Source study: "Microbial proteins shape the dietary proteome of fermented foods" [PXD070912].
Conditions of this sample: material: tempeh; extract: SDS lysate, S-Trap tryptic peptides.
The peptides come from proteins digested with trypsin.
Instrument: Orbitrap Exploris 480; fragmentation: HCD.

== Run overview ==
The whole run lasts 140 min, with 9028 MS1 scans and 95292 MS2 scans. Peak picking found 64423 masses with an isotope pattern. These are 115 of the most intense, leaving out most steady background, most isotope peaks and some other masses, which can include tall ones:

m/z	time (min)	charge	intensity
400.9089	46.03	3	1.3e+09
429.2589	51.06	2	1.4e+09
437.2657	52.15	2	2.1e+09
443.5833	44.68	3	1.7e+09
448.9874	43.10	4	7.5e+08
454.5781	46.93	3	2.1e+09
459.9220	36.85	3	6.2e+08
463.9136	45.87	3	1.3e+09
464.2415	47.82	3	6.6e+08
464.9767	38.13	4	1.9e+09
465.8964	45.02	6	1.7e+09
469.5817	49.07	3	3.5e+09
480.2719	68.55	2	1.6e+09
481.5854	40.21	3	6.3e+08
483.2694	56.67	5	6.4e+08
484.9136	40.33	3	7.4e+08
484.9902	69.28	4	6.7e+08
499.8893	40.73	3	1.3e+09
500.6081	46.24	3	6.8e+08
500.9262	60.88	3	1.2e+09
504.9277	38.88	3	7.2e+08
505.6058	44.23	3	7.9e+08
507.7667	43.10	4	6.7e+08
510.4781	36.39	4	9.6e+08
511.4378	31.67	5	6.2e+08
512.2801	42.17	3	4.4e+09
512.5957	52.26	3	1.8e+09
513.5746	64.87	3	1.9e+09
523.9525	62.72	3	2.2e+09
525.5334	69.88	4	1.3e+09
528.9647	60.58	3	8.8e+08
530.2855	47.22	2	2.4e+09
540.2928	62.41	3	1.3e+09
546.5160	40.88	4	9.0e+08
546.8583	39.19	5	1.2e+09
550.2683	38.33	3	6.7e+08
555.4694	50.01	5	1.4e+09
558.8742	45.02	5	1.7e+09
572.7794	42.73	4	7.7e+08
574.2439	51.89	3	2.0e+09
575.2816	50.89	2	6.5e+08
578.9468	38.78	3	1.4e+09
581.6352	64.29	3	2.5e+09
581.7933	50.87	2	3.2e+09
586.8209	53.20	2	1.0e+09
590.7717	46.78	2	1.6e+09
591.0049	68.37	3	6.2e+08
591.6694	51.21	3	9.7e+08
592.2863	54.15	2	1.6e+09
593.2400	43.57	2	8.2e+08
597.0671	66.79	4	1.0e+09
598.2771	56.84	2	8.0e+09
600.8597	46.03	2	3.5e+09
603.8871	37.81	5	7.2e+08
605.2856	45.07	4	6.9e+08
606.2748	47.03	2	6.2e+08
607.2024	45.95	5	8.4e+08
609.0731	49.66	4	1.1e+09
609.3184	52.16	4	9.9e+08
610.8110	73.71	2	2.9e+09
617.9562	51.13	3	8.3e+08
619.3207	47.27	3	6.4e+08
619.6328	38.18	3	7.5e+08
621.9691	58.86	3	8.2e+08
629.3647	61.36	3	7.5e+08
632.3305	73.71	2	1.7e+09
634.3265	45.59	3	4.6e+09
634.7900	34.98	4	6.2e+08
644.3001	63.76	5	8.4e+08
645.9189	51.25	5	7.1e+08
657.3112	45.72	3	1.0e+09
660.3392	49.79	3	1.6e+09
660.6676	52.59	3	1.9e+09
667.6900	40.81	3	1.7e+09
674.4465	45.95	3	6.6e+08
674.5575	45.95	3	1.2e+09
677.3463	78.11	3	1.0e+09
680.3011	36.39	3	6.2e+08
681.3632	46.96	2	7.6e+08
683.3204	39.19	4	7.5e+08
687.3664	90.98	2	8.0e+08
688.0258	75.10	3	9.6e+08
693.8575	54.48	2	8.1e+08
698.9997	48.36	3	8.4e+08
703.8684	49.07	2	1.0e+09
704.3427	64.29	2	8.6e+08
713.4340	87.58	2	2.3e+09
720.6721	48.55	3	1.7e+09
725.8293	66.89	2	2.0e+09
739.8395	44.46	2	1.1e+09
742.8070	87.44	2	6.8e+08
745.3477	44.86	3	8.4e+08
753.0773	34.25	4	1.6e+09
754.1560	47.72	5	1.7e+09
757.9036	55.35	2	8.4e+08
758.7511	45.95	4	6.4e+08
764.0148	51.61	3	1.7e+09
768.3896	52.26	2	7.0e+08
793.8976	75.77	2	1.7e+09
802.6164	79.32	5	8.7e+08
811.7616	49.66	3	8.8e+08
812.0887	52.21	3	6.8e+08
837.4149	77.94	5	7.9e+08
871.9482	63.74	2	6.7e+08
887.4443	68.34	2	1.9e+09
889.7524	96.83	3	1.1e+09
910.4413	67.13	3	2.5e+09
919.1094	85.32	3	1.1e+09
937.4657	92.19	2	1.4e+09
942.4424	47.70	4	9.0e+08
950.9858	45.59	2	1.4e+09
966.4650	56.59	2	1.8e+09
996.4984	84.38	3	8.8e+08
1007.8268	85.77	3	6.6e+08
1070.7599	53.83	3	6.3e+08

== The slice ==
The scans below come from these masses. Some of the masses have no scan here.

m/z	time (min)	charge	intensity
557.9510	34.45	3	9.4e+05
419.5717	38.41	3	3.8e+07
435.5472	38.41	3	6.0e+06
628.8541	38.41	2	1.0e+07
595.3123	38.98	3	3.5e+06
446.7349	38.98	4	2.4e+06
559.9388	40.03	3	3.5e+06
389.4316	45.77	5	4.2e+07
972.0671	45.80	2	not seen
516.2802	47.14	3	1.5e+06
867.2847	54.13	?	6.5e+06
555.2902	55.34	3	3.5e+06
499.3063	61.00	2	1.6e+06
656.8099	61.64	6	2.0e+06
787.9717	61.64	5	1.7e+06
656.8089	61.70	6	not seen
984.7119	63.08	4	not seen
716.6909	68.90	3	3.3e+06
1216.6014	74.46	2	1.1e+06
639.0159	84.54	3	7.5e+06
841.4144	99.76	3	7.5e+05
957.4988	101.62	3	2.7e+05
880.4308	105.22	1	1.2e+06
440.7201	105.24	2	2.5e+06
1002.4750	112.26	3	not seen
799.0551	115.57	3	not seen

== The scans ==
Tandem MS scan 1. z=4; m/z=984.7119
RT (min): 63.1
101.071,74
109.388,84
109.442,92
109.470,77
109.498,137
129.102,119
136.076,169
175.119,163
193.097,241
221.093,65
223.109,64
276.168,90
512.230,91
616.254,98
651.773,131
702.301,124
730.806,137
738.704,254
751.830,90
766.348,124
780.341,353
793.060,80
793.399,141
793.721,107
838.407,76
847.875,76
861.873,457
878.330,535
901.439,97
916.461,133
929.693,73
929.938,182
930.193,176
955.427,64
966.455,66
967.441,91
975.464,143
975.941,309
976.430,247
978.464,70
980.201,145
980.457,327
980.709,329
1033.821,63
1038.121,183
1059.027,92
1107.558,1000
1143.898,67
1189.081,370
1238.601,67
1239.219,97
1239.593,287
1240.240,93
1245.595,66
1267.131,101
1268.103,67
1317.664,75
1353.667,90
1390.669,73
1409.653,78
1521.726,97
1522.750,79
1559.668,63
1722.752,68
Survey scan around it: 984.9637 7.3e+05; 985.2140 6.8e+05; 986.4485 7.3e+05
Fragment matches:
175.119: y1
838.407: y7
1390.669: y13
916.461: y17(2+)
1059.027: y20(2+)
1107.558: y21(2+)
738.704: y21(3+)
1189.081: y22(2+)
793.060: y22(3+)
1267.131: y24(2+)
1317.664: y25(2+)
929.693: y35(4+)
221.093: b2
616.254: b11(2+)
651.773: b12(2+)
702.301: b13(2+)
730.806: b14(2+)
1559.668: b15
780.341: b15(2+)
1722.752: b16
861.873: b16(2+)
193.097: a2
980.201: precursor-H2O(4+)
980.457: precursor-NH3(4+)
101.071: immonium Q
136.076: immonium Y
793.399: y22(3+) isotope
929.938: y35(4+) isotope
930.193: y35(4+) 2nd isotope
980.709: precursor-NH3(4+) isotope
Call: GYDGDTNKQHDATGVYPGIDIGRDHGTTGVYGLNTDR, 90%

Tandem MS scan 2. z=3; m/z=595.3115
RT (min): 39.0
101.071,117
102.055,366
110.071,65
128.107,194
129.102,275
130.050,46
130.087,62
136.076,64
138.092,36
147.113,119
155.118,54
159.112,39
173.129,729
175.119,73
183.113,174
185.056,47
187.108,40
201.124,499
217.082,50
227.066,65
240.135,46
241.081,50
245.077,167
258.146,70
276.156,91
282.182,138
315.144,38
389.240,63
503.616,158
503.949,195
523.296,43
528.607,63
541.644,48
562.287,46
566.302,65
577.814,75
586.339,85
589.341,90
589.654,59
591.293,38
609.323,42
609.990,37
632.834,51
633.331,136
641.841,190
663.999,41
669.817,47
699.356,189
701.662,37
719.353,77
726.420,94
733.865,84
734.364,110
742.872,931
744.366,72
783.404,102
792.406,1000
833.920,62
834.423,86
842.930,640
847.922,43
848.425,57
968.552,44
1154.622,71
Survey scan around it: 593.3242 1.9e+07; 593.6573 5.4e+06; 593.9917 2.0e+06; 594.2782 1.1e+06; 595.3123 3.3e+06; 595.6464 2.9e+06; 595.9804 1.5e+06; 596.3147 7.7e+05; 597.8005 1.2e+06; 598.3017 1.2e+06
Fragment matches:
147.113: y1
276.156: y2
389.240: y3
726.420: y6
968.552: y8
1154.622: y10
577.814: y10(2+)
641.841: y11(2+)
699.356: y12(2+)
742.872: y13(2+)
792.406: y14(2+)
528.607: y14(3+)
842.930: y15(2+)
562.287: y15(3+)
201.124: b2
129.102: y1-H2O
130.087: y1-NH3
258.146: y2-H2O
632.834: y11-H2O(2+)
633.331: y11-NH3(2+)
733.865: y13-H2O(2+)
734.364: y13-NH3(2+)
783.404: y14-H2O(2+)
833.920: y15-H2O(2+)
834.423: y15-NH3(2+)
183.113: b2-H2O
282.182: b3-H2O
173.129: a2
159.112: int(VS-CO)
187.108: int(VS)
101.071: immonium Q
102.055: immonium E
110.071: immonium H
Call: VTVSDQGENKHSLLEK, 99%

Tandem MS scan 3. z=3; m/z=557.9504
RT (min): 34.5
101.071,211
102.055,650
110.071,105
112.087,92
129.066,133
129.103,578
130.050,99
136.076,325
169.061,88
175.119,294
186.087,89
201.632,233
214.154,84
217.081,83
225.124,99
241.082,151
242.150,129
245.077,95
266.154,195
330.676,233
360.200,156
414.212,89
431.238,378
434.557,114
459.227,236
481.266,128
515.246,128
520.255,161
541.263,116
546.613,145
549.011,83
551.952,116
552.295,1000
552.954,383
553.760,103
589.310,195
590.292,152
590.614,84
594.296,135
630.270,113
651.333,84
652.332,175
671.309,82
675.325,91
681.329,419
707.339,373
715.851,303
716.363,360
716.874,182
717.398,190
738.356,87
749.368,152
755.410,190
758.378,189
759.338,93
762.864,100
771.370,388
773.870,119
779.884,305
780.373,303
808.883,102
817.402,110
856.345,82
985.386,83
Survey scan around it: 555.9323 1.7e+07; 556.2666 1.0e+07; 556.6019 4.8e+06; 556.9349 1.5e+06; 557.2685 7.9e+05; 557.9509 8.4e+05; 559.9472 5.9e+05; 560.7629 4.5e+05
Fragment matches:
175.119: y1
201.632: y3(2+)
266.154: y4(2+)
330.676: y5(2+)
459.227: y7(2+)
651.333: y10(2+)
434.557: y10(3+)
715.851: y11(2+)
779.884: y12(2+)
520.255: y12(3+)
242.150: b2
755.410: b6
749.368: b12(2+)
771.370: y6-H2O
707.339: y11-NH3(2+)
225.124: b2-NH3
214.154: a2
551.952: precursor-H2O(3+)
101.071: immonium Q
102.055: immonium E
112.087: immonium R-NH3
Call: IQELRDQEEEARR, 99%

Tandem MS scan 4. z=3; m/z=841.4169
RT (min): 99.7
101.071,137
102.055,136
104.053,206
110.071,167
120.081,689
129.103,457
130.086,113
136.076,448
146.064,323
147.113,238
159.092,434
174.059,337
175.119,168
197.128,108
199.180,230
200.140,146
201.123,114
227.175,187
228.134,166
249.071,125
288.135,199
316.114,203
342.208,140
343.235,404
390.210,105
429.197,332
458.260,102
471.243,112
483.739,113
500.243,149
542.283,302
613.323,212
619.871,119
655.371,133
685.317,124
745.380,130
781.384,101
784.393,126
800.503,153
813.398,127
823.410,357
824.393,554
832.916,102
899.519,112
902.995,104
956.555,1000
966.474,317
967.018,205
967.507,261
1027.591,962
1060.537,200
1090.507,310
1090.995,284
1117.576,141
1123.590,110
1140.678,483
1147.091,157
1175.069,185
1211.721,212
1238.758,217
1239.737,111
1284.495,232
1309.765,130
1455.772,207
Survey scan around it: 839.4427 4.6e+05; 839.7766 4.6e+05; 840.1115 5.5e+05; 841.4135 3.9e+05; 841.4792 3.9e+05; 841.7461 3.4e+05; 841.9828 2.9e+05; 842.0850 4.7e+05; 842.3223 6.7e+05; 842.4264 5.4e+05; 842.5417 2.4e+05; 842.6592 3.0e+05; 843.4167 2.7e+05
Fragment matches:
147.113: y1
343.235: y3
458.260: y4
800.503: y7
1238.758: y11
619.871: y11(2+)
1309.765: y12
967.018: y17(2+)
1117.576: y19(2+)
745.380: y19(3+)
1175.069: y20(2+)
174.059: b1
1284.495: b10
1090.507: b18(2+)
129.103: y1-H2O
130.086: y1-NH3
146.064: a1
102.055: immonium E
104.053: immonium M
110.071: immonium H
159.092: immonium W
Call: [Acetyl]-MDDWEDEHIAPIDLTLKDPVK, 90%

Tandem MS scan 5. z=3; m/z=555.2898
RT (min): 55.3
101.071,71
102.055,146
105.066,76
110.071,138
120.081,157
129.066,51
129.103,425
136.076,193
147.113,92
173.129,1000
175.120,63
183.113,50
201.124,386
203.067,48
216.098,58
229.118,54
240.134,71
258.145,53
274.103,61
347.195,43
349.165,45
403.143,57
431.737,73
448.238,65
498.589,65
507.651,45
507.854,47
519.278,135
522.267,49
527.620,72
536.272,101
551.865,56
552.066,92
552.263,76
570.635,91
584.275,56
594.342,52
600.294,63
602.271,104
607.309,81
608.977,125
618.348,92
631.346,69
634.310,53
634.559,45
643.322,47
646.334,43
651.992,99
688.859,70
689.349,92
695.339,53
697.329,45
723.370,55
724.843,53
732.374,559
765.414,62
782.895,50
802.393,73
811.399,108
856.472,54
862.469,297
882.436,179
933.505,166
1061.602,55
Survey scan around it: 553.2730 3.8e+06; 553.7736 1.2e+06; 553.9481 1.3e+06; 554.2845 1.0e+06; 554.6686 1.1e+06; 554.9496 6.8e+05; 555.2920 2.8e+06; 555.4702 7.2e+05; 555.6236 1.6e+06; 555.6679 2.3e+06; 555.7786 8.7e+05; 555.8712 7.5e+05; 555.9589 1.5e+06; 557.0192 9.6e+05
Fragment matches:
147.113: y1
347.195: y3
448.238: y4
519.278: y5
618.348: y6
765.414: y7
862.469: y8
431.737: y8(2+)
933.505: y9
1061.602: y10
631.346: y12(2+)
688.859: y13(2+)
732.374: y14(2+)
201.124: b2
802.393: b8
129.103: y1-H2O
258.145: y2-H2O
723.370: y14-H2O(2+)
183.113: b2-H2O
173.129: a2
203.067: int(SD)
274.103: int(SDA)
403.143: int(SDAE)
102.055: immonium E
120.081: immonium F
Call: SLSDAEKAPFVATAEK, 99%

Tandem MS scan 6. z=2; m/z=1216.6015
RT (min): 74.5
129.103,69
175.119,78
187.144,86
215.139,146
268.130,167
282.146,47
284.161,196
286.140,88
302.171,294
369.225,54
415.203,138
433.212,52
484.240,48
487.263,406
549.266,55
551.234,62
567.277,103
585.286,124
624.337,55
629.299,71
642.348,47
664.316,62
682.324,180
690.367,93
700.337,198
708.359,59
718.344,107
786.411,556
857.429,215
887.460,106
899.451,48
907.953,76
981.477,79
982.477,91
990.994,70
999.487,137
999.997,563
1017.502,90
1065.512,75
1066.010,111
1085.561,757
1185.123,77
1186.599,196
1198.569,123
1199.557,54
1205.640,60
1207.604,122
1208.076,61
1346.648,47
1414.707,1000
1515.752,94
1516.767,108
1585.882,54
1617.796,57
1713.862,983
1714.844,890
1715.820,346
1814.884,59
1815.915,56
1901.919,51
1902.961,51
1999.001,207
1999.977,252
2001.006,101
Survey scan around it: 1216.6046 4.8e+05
Fragment matches:
175.119: y1
487.263: y5
786.411: y8
887.460: y9
1085.561: y11
1186.599: y12
1414.707: y14
1515.752: y15
1713.862: y17
857.429: y17(2+)
1814.884: y18
907.953: y18(2+)
1901.919: y19
1999.001: y20
999.997: y20(2+)
1065.512: y21(2+)
215.139: b2
302.171: b3
433.212: b4
718.344: b7
1017.502: b10
1346.648: b13
990.994: y20-H2O(2+)
284.161: b3-H2O
415.203: b4-H2O
700.337: b7-H2O
999.487: b10-H2O
187.144: a2
268.130: int(PST-H2O)
286.140: int(PST)
484.240: int(PSTPT)
585.286: int(PSTPTT)
629.299: int(PTTPMT)
1066.010: y21(2+) isotope
1516.767: y15 isotope
Call: TLSMPSTPTTPMTPTTPTTPGSAR via the M+1 peak, 99%

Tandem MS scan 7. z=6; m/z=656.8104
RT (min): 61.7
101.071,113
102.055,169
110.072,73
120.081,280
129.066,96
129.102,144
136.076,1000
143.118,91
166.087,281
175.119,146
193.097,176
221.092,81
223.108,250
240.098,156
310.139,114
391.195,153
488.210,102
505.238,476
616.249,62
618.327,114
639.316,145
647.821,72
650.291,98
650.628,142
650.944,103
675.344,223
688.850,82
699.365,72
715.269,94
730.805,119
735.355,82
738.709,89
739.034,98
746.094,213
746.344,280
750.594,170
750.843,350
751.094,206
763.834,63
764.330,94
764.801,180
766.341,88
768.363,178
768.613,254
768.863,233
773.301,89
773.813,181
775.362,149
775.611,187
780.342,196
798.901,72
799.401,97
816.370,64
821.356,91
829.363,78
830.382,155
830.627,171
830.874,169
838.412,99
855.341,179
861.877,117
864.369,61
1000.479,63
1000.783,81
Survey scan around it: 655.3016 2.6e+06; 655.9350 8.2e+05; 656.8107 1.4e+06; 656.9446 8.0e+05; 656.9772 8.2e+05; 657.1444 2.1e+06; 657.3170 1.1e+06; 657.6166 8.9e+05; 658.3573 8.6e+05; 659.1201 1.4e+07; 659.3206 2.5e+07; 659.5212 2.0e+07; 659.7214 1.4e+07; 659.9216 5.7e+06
The same neutral mass as scan 1, at another charge. Shared peaks include that scan's b2, b11(2+), b14(2+), b15(2+), b16(2+), y1, y7 and y21(3+).
Fragment matches:
175.119: y1
391.195: y3
505.238: y4
618.327: y5
675.344: y6
838.412: y7
738.709: y21(3+)
221.092: b2
616.249: b11(2+)
730.805: b14(2+)
780.342: b15(2+)
861.877: b16(2+)
488.210: y4-NH3
193.097: a2
101.071: immonium Q
110.072: immonium H
136.076: immonium Y
Call: GYDGDTNKQHDATGVYPGIDIGRDHGTTGVYGLNTDR, 90%

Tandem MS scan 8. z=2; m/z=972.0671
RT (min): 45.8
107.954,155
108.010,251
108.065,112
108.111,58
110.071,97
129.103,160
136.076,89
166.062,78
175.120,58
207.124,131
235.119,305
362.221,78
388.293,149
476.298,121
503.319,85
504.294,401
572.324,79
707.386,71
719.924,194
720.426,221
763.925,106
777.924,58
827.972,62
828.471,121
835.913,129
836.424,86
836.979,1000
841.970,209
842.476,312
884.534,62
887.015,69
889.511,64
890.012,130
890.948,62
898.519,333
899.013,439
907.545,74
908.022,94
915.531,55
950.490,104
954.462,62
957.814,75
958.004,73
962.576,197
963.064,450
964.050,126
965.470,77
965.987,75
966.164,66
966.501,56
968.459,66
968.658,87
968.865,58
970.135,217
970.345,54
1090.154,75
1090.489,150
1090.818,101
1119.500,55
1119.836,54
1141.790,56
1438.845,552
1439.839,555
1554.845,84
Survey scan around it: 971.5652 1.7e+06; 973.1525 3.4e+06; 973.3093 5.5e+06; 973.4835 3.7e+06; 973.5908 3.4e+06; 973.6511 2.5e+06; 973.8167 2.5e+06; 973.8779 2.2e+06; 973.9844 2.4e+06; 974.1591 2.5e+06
Fragment matches:
388.293: y3
503.319: y4
1438.845: y12
719.924: y12(2+)
836.979: y14(2+)
504.294: b5
1554.845: b14
777.924: b14(2+)
841.970: b15(2+)
898.519: b16(2+)
129.103: y1-H2O
827.972: y14-H2O(2+)
828.471: y14-NH3(2+)
889.511: b16-H2O(2+)
890.012: b16-NH3(2+)
476.298: a5
963.064: precursor-NH3(2+)
207.124: int(PH-CO)
235.119: int(PH)
110.071: immonium H
720.426: y12(2+) isotope
842.476: b15(2+) isotope
899.013: b16(2+) isotope
1439.839: y12 isotope
Call: LGVPHPLQQNLNKDKIK via the M+1 peak, 85% or anything else, 15%

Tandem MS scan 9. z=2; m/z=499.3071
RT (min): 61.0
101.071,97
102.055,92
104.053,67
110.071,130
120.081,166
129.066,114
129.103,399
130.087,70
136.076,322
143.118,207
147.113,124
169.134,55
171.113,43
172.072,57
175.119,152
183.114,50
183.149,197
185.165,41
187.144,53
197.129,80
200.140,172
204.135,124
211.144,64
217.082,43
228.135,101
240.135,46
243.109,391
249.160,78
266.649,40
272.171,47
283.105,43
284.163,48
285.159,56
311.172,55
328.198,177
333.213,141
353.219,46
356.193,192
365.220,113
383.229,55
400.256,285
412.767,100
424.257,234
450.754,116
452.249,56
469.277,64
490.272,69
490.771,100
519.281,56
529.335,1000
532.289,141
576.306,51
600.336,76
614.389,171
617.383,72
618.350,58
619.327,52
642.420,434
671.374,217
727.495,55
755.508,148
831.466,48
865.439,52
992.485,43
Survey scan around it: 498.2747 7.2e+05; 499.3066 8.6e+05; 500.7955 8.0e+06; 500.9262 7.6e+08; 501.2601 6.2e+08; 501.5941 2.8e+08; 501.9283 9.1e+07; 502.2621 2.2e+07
Fragment matches:
147.113: y1
333.213: y3
529.335: y5
642.420: y6
755.508: y7
129.066: b2
243.109: b3
356.193: b4
469.277: b5
129.103: y1-H2O
130.087: y1-NH3
452.249: b5-NH3
101.071: a2
328.198: a4
284.163: int(PVS)
383.229: int(PVSV)
Call: AGNLIPVSVK, 99%

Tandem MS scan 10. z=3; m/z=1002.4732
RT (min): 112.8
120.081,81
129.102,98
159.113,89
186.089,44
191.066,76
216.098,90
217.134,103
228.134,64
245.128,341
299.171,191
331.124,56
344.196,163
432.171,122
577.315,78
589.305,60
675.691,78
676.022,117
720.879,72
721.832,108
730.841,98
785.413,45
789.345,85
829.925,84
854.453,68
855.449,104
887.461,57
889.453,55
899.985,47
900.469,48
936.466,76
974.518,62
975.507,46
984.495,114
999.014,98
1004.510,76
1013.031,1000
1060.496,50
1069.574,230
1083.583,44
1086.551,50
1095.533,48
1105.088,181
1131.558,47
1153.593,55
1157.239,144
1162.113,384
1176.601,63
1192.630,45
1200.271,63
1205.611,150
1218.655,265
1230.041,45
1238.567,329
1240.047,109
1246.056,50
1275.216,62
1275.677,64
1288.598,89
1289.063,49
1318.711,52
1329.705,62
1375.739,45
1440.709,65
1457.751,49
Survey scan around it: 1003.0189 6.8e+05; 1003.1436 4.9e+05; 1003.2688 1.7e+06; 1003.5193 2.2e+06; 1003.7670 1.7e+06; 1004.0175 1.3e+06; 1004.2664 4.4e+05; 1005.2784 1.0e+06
Fragment matches: no ion series assigned
Call: unassigned
Some peaks fit a peptide that may have been co-isolated: TNDTPM[Oxidation]IGTLAGANSLLNALPEEVIQHTFNLKSQQAR (4+), giving b2 216.098, b3 331.124, b4 432.171, y5 589.305, b7 789.345, b10 1060.496, y11 1329.705, y12 1457.751

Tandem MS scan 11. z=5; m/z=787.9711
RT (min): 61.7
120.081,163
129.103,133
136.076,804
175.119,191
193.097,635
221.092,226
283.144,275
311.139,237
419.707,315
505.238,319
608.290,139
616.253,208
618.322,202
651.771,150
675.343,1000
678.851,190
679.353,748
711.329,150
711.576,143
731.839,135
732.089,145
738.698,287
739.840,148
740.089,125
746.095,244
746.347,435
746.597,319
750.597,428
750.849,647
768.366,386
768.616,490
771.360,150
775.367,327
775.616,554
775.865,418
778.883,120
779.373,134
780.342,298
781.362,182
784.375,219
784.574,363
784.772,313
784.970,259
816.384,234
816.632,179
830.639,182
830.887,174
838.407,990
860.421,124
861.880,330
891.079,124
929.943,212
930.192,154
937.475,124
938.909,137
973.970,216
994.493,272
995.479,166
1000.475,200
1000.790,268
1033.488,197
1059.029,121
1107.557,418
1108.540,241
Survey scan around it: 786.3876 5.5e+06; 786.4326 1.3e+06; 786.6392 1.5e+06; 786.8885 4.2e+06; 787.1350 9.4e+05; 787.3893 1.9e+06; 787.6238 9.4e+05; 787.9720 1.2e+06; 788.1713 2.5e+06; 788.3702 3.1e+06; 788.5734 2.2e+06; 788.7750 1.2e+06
The same neutral mass as scan 7, at another charge and at about the same time. The peaks in common include scan 7's b15(2+), b16(2+), y1, y4, y5, y6, y7 and y21(3+).
Fragment matches:
175.119: y1
505.238: y4
618.322: y5
675.343: y6
838.407: y7
419.707: y7(2+)
937.475: y8
994.493: y9
973.970: y18(2+)
1059.029: y20(2+)
1107.557: y21(2+)
738.698: y21(3+)
221.092: b2
616.253: b11(2+)
651.771: b12(2+)
780.342: b15(2+)
861.880: b16(2+)
938.909: b18(2+)
1033.488: b30(3+)
193.097: a2
784.375: precursor-H2O(5+)
136.076: immonium Y
784.574: precursor-H2O(5+) isotope
784.772: precursor-H2O(5+) 2nd isotope
784.970: precursor-H2O(5+) 3rd isotope
Call: GYDGDTNKQHDATGVYPGIDIGRDHGTTGVYGLNTDR, 90%

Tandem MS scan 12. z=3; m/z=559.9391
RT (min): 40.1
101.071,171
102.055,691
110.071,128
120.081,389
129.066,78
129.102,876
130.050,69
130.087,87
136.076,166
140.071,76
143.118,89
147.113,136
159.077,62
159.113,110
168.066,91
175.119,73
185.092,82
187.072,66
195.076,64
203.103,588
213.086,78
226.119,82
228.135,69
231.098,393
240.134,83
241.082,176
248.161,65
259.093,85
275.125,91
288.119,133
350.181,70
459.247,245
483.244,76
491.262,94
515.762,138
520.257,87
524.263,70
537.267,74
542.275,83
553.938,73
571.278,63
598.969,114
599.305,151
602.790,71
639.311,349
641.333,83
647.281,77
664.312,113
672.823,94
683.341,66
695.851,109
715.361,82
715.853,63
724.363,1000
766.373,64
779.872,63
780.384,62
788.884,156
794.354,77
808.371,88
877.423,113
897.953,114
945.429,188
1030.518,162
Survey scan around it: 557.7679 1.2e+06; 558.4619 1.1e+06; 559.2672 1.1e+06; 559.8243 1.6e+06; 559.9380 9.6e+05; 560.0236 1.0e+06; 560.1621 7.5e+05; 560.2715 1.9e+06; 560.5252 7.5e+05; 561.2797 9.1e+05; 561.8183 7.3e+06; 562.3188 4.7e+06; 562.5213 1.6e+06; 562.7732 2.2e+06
Fragment matches: no ion series assigned
Call: unknown

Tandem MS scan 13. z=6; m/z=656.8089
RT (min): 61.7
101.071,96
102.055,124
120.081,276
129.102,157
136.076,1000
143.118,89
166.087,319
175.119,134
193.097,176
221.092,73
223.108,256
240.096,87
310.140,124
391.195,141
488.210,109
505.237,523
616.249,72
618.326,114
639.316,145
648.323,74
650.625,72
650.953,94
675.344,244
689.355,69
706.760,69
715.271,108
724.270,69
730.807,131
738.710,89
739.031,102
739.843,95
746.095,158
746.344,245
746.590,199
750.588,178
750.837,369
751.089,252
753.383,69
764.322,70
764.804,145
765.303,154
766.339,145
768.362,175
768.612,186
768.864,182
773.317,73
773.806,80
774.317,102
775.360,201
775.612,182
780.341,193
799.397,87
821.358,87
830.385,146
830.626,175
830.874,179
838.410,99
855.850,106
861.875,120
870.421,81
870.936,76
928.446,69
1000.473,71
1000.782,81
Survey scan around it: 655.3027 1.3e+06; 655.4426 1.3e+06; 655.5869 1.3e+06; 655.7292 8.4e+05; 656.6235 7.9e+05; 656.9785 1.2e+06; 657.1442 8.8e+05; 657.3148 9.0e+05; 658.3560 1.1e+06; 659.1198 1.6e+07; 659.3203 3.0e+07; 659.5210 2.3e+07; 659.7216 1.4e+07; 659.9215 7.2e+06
Same neutral mass as scan 1, at another charge. The peaks in common include scan 1's b2, b11(2+), b14(2+), b15(2+), b16(2+), y1, y7 and y21(3+).
Fragment matches:
175.119: y1
391.195: y3
505.237: y4
618.326: y5
675.344: y6
838.410: y7
738.710: y21(3+)
221.092: b2
616.249: b11(2+)
730.807: b14(2+)
780.341: b15(2+)
861.875: b16(2+)
488.210: y4-NH3
193.097: a2
101.071: immonium Q
136.076: immonium Y
Call: GYDGDTNKQHDATGVYPGIDIGRDHGTTGVYGLNTDR, 90%

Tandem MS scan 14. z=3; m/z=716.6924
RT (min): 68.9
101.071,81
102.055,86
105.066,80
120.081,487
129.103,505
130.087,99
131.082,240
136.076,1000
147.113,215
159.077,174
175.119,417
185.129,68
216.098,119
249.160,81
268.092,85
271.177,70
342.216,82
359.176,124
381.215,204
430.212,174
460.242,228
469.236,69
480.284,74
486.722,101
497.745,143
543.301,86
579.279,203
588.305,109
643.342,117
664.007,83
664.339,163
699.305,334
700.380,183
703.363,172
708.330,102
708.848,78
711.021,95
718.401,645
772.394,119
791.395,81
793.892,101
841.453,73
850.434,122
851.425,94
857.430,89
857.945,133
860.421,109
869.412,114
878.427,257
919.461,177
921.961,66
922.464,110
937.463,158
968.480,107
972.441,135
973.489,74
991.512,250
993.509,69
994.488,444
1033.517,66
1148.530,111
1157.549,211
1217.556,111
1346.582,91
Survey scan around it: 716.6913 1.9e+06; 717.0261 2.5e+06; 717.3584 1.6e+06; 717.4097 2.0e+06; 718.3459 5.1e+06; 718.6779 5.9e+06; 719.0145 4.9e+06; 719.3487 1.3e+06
Fragment matches:
147.113: y1
460.242: y4
703.363: y6
850.434: y7
937.463: y8
469.236: y8(2+)
994.488: y9
497.745: y9(2+)
1157.549: y10
579.279: y10(2+)
921.961: y16(2+)
159.077: b2
791.395: b7
878.427: b8
991.512: b9
129.103: y1-H2O
130.087: y1-NH3
919.461: y8-H2O
860.421: b8-H2O
131.082: a2
711.021: precursor-NH3(3+)
102.055: immonium E
120.081: immonium F
136.076: immonium Y
922.464: y16(2+) isotope
Call: SAFEKLDSIYGSFDKPSEK, 99%

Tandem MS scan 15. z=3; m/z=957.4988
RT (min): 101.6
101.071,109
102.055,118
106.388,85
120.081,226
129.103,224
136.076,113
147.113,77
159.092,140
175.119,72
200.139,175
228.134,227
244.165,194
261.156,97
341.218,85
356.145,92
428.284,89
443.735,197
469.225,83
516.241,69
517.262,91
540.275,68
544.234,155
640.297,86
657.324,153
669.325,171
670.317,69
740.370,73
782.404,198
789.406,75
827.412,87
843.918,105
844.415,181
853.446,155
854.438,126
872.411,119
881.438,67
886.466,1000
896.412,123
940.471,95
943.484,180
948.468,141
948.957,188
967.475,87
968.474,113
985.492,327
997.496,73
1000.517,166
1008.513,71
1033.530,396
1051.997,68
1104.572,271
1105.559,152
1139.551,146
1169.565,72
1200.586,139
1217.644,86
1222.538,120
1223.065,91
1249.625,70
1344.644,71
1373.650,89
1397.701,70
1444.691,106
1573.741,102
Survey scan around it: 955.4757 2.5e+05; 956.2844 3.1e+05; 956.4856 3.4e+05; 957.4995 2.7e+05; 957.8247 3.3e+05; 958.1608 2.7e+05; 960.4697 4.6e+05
Fragment matches:
147.113: y1
789.406: y8
886.466: y9
443.735: y9(2+)
1033.530: y10
517.262: y10(2+)
1104.572: y11
1217.644: y12
943.484: y18(2+)
544.234: b5
657.324: b6
872.411: b8
985.492: b9
1169.565: b11
129.103: y1-H2O
640.297: b6-NH3
967.475: b9-H2O
968.474: b9-NH3
516.241: a5
844.415: a8
200.139: int(QV-CO)
228.134: int(QV)
540.275: int(PSQVQ)
101.071: immonium Q
102.055: immonium E
120.081: immonium F
Call: SQDNVISQIPSQVQELAFPGSAQAVEK, 90%

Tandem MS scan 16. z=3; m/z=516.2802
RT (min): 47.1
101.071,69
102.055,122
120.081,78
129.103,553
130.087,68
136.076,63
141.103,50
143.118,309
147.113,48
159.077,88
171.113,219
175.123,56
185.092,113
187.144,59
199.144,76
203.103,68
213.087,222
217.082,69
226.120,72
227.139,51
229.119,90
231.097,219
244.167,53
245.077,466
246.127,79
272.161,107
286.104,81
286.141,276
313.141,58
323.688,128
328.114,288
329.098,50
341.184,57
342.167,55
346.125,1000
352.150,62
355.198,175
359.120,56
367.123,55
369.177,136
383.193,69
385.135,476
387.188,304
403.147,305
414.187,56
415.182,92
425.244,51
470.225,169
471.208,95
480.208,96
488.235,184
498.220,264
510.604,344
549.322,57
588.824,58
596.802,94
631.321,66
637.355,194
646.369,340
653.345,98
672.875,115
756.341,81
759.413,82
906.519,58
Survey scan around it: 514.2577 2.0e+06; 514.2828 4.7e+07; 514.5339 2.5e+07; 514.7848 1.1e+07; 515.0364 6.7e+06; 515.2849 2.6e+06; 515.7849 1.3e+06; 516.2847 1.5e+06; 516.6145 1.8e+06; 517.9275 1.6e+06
Fragment matches: no ion series assigned
Call: not identified

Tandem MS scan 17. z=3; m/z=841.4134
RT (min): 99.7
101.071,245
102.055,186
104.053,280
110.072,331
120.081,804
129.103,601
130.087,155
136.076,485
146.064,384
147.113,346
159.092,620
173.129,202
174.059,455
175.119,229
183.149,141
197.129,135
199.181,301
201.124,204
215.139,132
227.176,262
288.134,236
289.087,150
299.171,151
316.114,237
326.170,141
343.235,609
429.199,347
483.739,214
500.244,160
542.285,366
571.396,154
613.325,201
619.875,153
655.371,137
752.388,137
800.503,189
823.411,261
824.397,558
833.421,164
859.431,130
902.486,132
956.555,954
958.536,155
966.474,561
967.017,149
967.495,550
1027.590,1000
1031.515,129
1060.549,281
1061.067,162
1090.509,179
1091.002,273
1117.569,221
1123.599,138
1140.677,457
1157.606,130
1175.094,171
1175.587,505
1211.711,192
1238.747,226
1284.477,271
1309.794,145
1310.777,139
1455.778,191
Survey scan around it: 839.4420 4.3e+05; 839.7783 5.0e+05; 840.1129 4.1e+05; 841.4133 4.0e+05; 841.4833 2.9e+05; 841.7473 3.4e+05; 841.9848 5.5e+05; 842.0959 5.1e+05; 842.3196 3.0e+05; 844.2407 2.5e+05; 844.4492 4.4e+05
The same precursor as scan 4 and at about the same time. The peaks in common include scan 4's y3, y7, y11, y11(2+), y12, y17(2+), y19(2+) and y20(2+).
Fragment matches:
147.113: y1
343.235: y3
800.503: y7
1238.747: y11
619.875: y11(2+)
1309.794: y12
902.486: y16(2+)
967.017: y17(2+)
1117.569: y19(2+)
1175.094: y20(2+)
174.059: b1
289.087: b2
1284.477: b10
1090.509: b18(2+)
129.103: y1-H2O
130.087: y1-NH3
146.064: a1
326.170: int(PID)
102.055: immonium E
104.053: immonium M
110.072: immonium H
159.092: immonium W
1091.002: b18(2+) isotope
Call: [Acetyl]-MDDWEDEHIAPIDLTLKDPVK, 90%

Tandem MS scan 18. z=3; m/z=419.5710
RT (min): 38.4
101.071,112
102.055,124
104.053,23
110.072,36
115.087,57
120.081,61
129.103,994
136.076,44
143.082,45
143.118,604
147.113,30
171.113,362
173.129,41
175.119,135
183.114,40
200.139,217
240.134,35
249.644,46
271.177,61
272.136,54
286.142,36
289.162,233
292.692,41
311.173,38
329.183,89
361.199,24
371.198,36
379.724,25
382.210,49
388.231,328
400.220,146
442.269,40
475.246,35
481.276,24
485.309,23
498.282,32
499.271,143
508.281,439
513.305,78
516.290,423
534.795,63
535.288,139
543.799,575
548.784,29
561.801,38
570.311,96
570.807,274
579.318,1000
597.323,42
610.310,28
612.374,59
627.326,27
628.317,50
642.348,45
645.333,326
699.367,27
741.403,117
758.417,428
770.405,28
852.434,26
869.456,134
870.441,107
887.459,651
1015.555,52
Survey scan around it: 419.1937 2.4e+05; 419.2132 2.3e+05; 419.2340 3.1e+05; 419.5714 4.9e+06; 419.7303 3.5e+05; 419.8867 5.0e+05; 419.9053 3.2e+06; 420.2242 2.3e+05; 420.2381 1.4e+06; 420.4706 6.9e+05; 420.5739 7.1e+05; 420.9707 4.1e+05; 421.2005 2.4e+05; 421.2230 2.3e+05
Fragment matches:
175.119: y1
289.162: y2
388.231: y3
516.290: y4
645.333: y5
758.417: y6
887.459: y7
1015.555: y8
508.281: y8(2+)
543.799: y9(2+)
579.318: y10(2+)
171.113: b2
612.374: b6
272.136: y2-NH3
498.282: y4-H2O
627.326: y5-H2O
870.441: y7-NH3
534.795: y9-H2O(2+)
535.288: y9-NH3(2+)
570.311: y10-H2O(2+)
570.807: y10-NH3(2+)
481.276: b5-H2O
143.118: a2
115.087: int(AA-CO)
143.082: int(AA)
200.139: int(AK)
271.177: int(AAK)
311.173: int(AKE-H2O)
329.183: int(AKE)
400.220: int(AAKE)
442.269: int(AKEL)
101.071: immonium Q
102.055: immonium E
Call: VAAKELEQVNR, 99%

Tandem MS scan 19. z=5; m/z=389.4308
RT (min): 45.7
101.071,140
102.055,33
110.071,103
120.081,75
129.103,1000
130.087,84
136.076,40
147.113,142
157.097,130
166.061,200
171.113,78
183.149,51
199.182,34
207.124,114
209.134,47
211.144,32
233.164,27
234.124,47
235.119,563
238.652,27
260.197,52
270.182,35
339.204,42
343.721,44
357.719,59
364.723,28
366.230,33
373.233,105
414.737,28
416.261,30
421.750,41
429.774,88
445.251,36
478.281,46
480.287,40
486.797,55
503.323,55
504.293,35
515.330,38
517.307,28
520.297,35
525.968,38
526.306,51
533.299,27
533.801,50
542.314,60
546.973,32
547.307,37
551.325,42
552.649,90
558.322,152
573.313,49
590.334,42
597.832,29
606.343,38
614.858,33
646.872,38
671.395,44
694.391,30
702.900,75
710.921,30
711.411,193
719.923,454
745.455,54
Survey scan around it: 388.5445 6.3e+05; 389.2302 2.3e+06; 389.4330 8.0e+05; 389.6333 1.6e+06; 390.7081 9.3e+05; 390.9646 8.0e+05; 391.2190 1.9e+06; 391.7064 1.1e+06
Fragment matches:
147.113: y1
260.197: y2
503.323: y4
211.144: y5(3+)
745.455: y6
373.233: y6(2+)
429.774: y7(2+)
486.797: y8(2+)
614.858: y10(2+)
671.395: y11(2+)
719.923: y12(2+)
480.287: y12(3+)
525.968: y13(3+)
558.322: y14(3+)
171.113: b2
270.182: b3
504.293: b5
357.719: b7(2+)
421.750: b8(2+)
129.103: y1-H2O
130.087: y1-NH3
364.723: y6-NH3(2+)
478.281: y8-NH3(2+)
542.314: y9-NH3(2+)
606.343: y10-NH3(2+)
710.921: y12-H2O(2+)
590.334: b11-H2O(2+)
711.411: b13-H2O(2+)
157.097: int(GV)
207.124: int(PH-CO)
235.119: int(PH)
339.204: int(PLQ)
573.313: int(PHPLQ)
694.391: int(PLQQNL)
101.071: immonium Q
110.071: immonium H
526.306: y13(3+) isotope
Call: LGVPHPLQQNLNKDKIK via the M+1 peak, 90%

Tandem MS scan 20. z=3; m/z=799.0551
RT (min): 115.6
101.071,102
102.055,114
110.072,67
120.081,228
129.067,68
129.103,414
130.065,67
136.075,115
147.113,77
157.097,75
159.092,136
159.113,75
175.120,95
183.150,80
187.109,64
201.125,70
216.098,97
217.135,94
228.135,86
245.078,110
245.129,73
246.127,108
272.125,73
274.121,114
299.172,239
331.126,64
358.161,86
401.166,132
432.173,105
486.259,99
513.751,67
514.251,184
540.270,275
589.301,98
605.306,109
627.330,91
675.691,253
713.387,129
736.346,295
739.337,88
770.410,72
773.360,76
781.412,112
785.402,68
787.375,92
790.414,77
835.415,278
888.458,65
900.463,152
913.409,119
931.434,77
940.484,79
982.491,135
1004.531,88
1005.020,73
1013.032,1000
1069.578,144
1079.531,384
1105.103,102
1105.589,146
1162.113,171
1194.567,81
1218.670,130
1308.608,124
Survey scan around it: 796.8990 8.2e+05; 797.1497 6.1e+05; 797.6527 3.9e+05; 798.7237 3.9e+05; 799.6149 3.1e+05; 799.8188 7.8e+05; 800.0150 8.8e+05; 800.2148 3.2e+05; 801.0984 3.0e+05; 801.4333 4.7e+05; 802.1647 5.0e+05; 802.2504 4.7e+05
Fragment matches:
147.113: y1
605.306: y5
736.346: y6
835.415: y7
982.491: y8
1079.531: y9
540.270: y9(2+)
1194.567: y10
1308.608: y11
157.097: b2
272.125: b3
401.166: b4
514.251: b5
627.330: b6
787.375: b7
900.463: b8
201.125: y2-NH3
739.337: y13-NH3(2+)
129.103: a2
486.259: a5
358.161: int(DEI)
102.055: immonium E
120.081: immonium F
159.092: immonium W
Call: GVDEIIC[Carbamidomethyl]ISVNDPFVMNSWAK via the M+1 peak, 99%

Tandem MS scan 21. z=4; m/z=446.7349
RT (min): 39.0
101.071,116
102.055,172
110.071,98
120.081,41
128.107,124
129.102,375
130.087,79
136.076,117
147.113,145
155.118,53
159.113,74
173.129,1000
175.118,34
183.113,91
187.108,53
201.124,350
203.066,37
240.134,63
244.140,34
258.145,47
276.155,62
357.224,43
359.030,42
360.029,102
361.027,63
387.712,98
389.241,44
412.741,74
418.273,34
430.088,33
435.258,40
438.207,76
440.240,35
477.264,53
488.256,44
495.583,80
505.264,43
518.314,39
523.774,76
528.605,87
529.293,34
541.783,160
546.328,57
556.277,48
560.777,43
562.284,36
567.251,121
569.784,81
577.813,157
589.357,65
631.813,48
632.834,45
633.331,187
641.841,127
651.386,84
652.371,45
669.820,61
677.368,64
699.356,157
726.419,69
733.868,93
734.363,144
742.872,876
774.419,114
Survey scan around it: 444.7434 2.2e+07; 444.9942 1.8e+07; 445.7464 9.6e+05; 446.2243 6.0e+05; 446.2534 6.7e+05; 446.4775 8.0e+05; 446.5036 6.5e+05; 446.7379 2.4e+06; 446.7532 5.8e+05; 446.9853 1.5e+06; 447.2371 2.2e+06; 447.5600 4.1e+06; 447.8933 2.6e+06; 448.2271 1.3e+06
Same neutral mass as scan 2, in a different charge state and at about the same time. Recurring here: scan 2's y3, y6, y10(2+), y11(2+), y12(2+), y13(2+), y14(3+) and y15(3+).
Fragment matches:
147.113: y1
276.155: y2
389.241: y3
589.357: y5
726.419: y6
577.813: y10(2+)
641.841: y11(2+)
699.356: y12(2+)
742.872: y13(2+)
495.583: y13(3+)
528.605: y14(3+)
562.284: y15(3+)
201.124: b2
129.102: y1-H2O
130.087: y1-NH3
258.145: y2-H2O
632.834: y11-H2O(2+)
633.331: y11-NH3(2+)
733.868: y13-H2O(2+)
734.363: y13-NH3(2+)
183.113: b2-H2O
173.129: a2
159.113: int(VS-CO)
187.108: int(VS)
203.066: int(SD)
101.071: immonium Q
102.055: immonium E
110.071: immonium H
Call: VTVSDQGENKHSLLEK, 99%

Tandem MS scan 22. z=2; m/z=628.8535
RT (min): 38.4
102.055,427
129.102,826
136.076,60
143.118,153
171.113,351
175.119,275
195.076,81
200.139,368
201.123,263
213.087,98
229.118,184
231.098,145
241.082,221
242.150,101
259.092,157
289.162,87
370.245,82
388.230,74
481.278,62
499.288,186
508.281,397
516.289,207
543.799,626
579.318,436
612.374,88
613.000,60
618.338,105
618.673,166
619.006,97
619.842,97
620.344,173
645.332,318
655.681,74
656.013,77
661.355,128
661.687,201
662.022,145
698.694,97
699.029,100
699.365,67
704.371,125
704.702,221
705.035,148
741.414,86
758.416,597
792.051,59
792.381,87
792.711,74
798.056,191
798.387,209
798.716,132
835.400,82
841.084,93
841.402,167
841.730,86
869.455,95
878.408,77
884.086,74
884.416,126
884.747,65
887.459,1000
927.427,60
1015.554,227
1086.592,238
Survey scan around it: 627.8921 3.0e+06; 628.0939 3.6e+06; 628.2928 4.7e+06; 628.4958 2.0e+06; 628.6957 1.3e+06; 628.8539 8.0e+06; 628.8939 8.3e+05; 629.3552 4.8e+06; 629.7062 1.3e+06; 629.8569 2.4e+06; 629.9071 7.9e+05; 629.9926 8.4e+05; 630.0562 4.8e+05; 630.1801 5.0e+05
Same neutral mass as scan 18, in a different charge state and at about the same time. Recurring here: scan 18's y4, y5, y6, y7, y8, y8(2+), y9(2+) and y10(2+).
Fragment matches:
175.119: y1
289.162: y2
388.230: y3
516.289: y4
645.332: y5
758.416: y6
887.459: y7
1015.554: y8
508.281: y8(2+)
1086.592: y9
543.799: y9(2+)
579.318: y10(2+)
171.113: b2
242.150: b3
370.245: b4
499.288: b5
612.374: b6
741.414: b7
869.455: y7-H2O
481.278: b5-H2O
143.118: a2
619.842: precursor-H2O(2+)
620.344: precursor-NH3(2+)
200.139: int(AK)
102.055: immonium E
Call: VAAKELEQVNR, 99%

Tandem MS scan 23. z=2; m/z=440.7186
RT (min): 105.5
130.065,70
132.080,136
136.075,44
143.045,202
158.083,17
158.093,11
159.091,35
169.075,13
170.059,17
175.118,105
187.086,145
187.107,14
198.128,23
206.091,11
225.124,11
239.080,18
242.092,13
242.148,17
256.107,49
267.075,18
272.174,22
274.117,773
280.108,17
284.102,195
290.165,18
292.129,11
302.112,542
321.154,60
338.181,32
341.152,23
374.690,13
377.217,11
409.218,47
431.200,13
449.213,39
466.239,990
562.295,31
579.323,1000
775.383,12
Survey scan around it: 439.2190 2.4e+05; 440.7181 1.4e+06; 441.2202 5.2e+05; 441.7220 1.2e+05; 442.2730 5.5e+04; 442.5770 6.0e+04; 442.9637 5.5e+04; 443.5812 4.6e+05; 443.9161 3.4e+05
Fragment matches:
175.118: y1
338.181: y2
409.218: y3
466.239: y4
579.323: y5
290.165: y5(2+)
302.112: b2
158.093: y1-NH3
321.154: y2-NH3
449.213: y4-NH3
562.295: y5-NH3
374.690: y6-NH3(2+)
284.102: b2-H2O
274.117: a2
242.148: int(IGA)
292.129: int(GAY)
136.075: immonium Y
159.091: immonium W
Call: DWIGAYR, 95%

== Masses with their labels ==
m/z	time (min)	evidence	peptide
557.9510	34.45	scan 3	IQELRDQEEEARR
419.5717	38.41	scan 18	VAAKELEQVNR
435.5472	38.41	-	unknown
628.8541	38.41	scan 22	VAAKELEQVNR
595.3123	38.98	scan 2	VTVSDQGENKHSLLEK
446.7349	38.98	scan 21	VTVSDQGENKHSLLEK
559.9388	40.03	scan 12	unknown
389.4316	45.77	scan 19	LGVPHPLQQNLNKDKIK via the M+1 peak
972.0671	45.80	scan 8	LGVPHPLQQNLNKDKIK via the M+1 peak
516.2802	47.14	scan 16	unknown
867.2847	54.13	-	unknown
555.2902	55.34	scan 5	SLSDAEKAPFVATAEK
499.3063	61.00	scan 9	AGNLIPVSVK
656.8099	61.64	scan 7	GYDGDTNKQHDATGVYPGIDIGRDHGTTGVYGLNTDR
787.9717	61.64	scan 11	GYDGDTNKQHDATGVYPGIDIGRDHGTTGVYGLNTDR
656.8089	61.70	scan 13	GYDGDTNKQHDATGVYPGIDIGRDHGTTGVYGLNTDR
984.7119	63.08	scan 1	GYDGDTNKQHDATGVYPGIDIGRDHGTTGVYGLNTDR
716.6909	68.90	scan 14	SAFEKLDSIYGSFDKPSEK
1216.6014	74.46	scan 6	TLSMPSTPTTPMTPTTPTTPGSAR via the M+1 peak
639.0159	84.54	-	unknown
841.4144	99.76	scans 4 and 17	[Acetyl]-MDDWEDEHIAPIDLTLKDPVK
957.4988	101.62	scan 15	SQDNVISQIPSQVQELAFPGSAQAVEK
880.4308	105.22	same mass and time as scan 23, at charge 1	DWIGAYR
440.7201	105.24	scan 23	DWIGAYR
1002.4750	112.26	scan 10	unknown
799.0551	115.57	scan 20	GVDEIIC[Carbamidomethyl]ISVNDPFVMNSWAK via the M+1 peak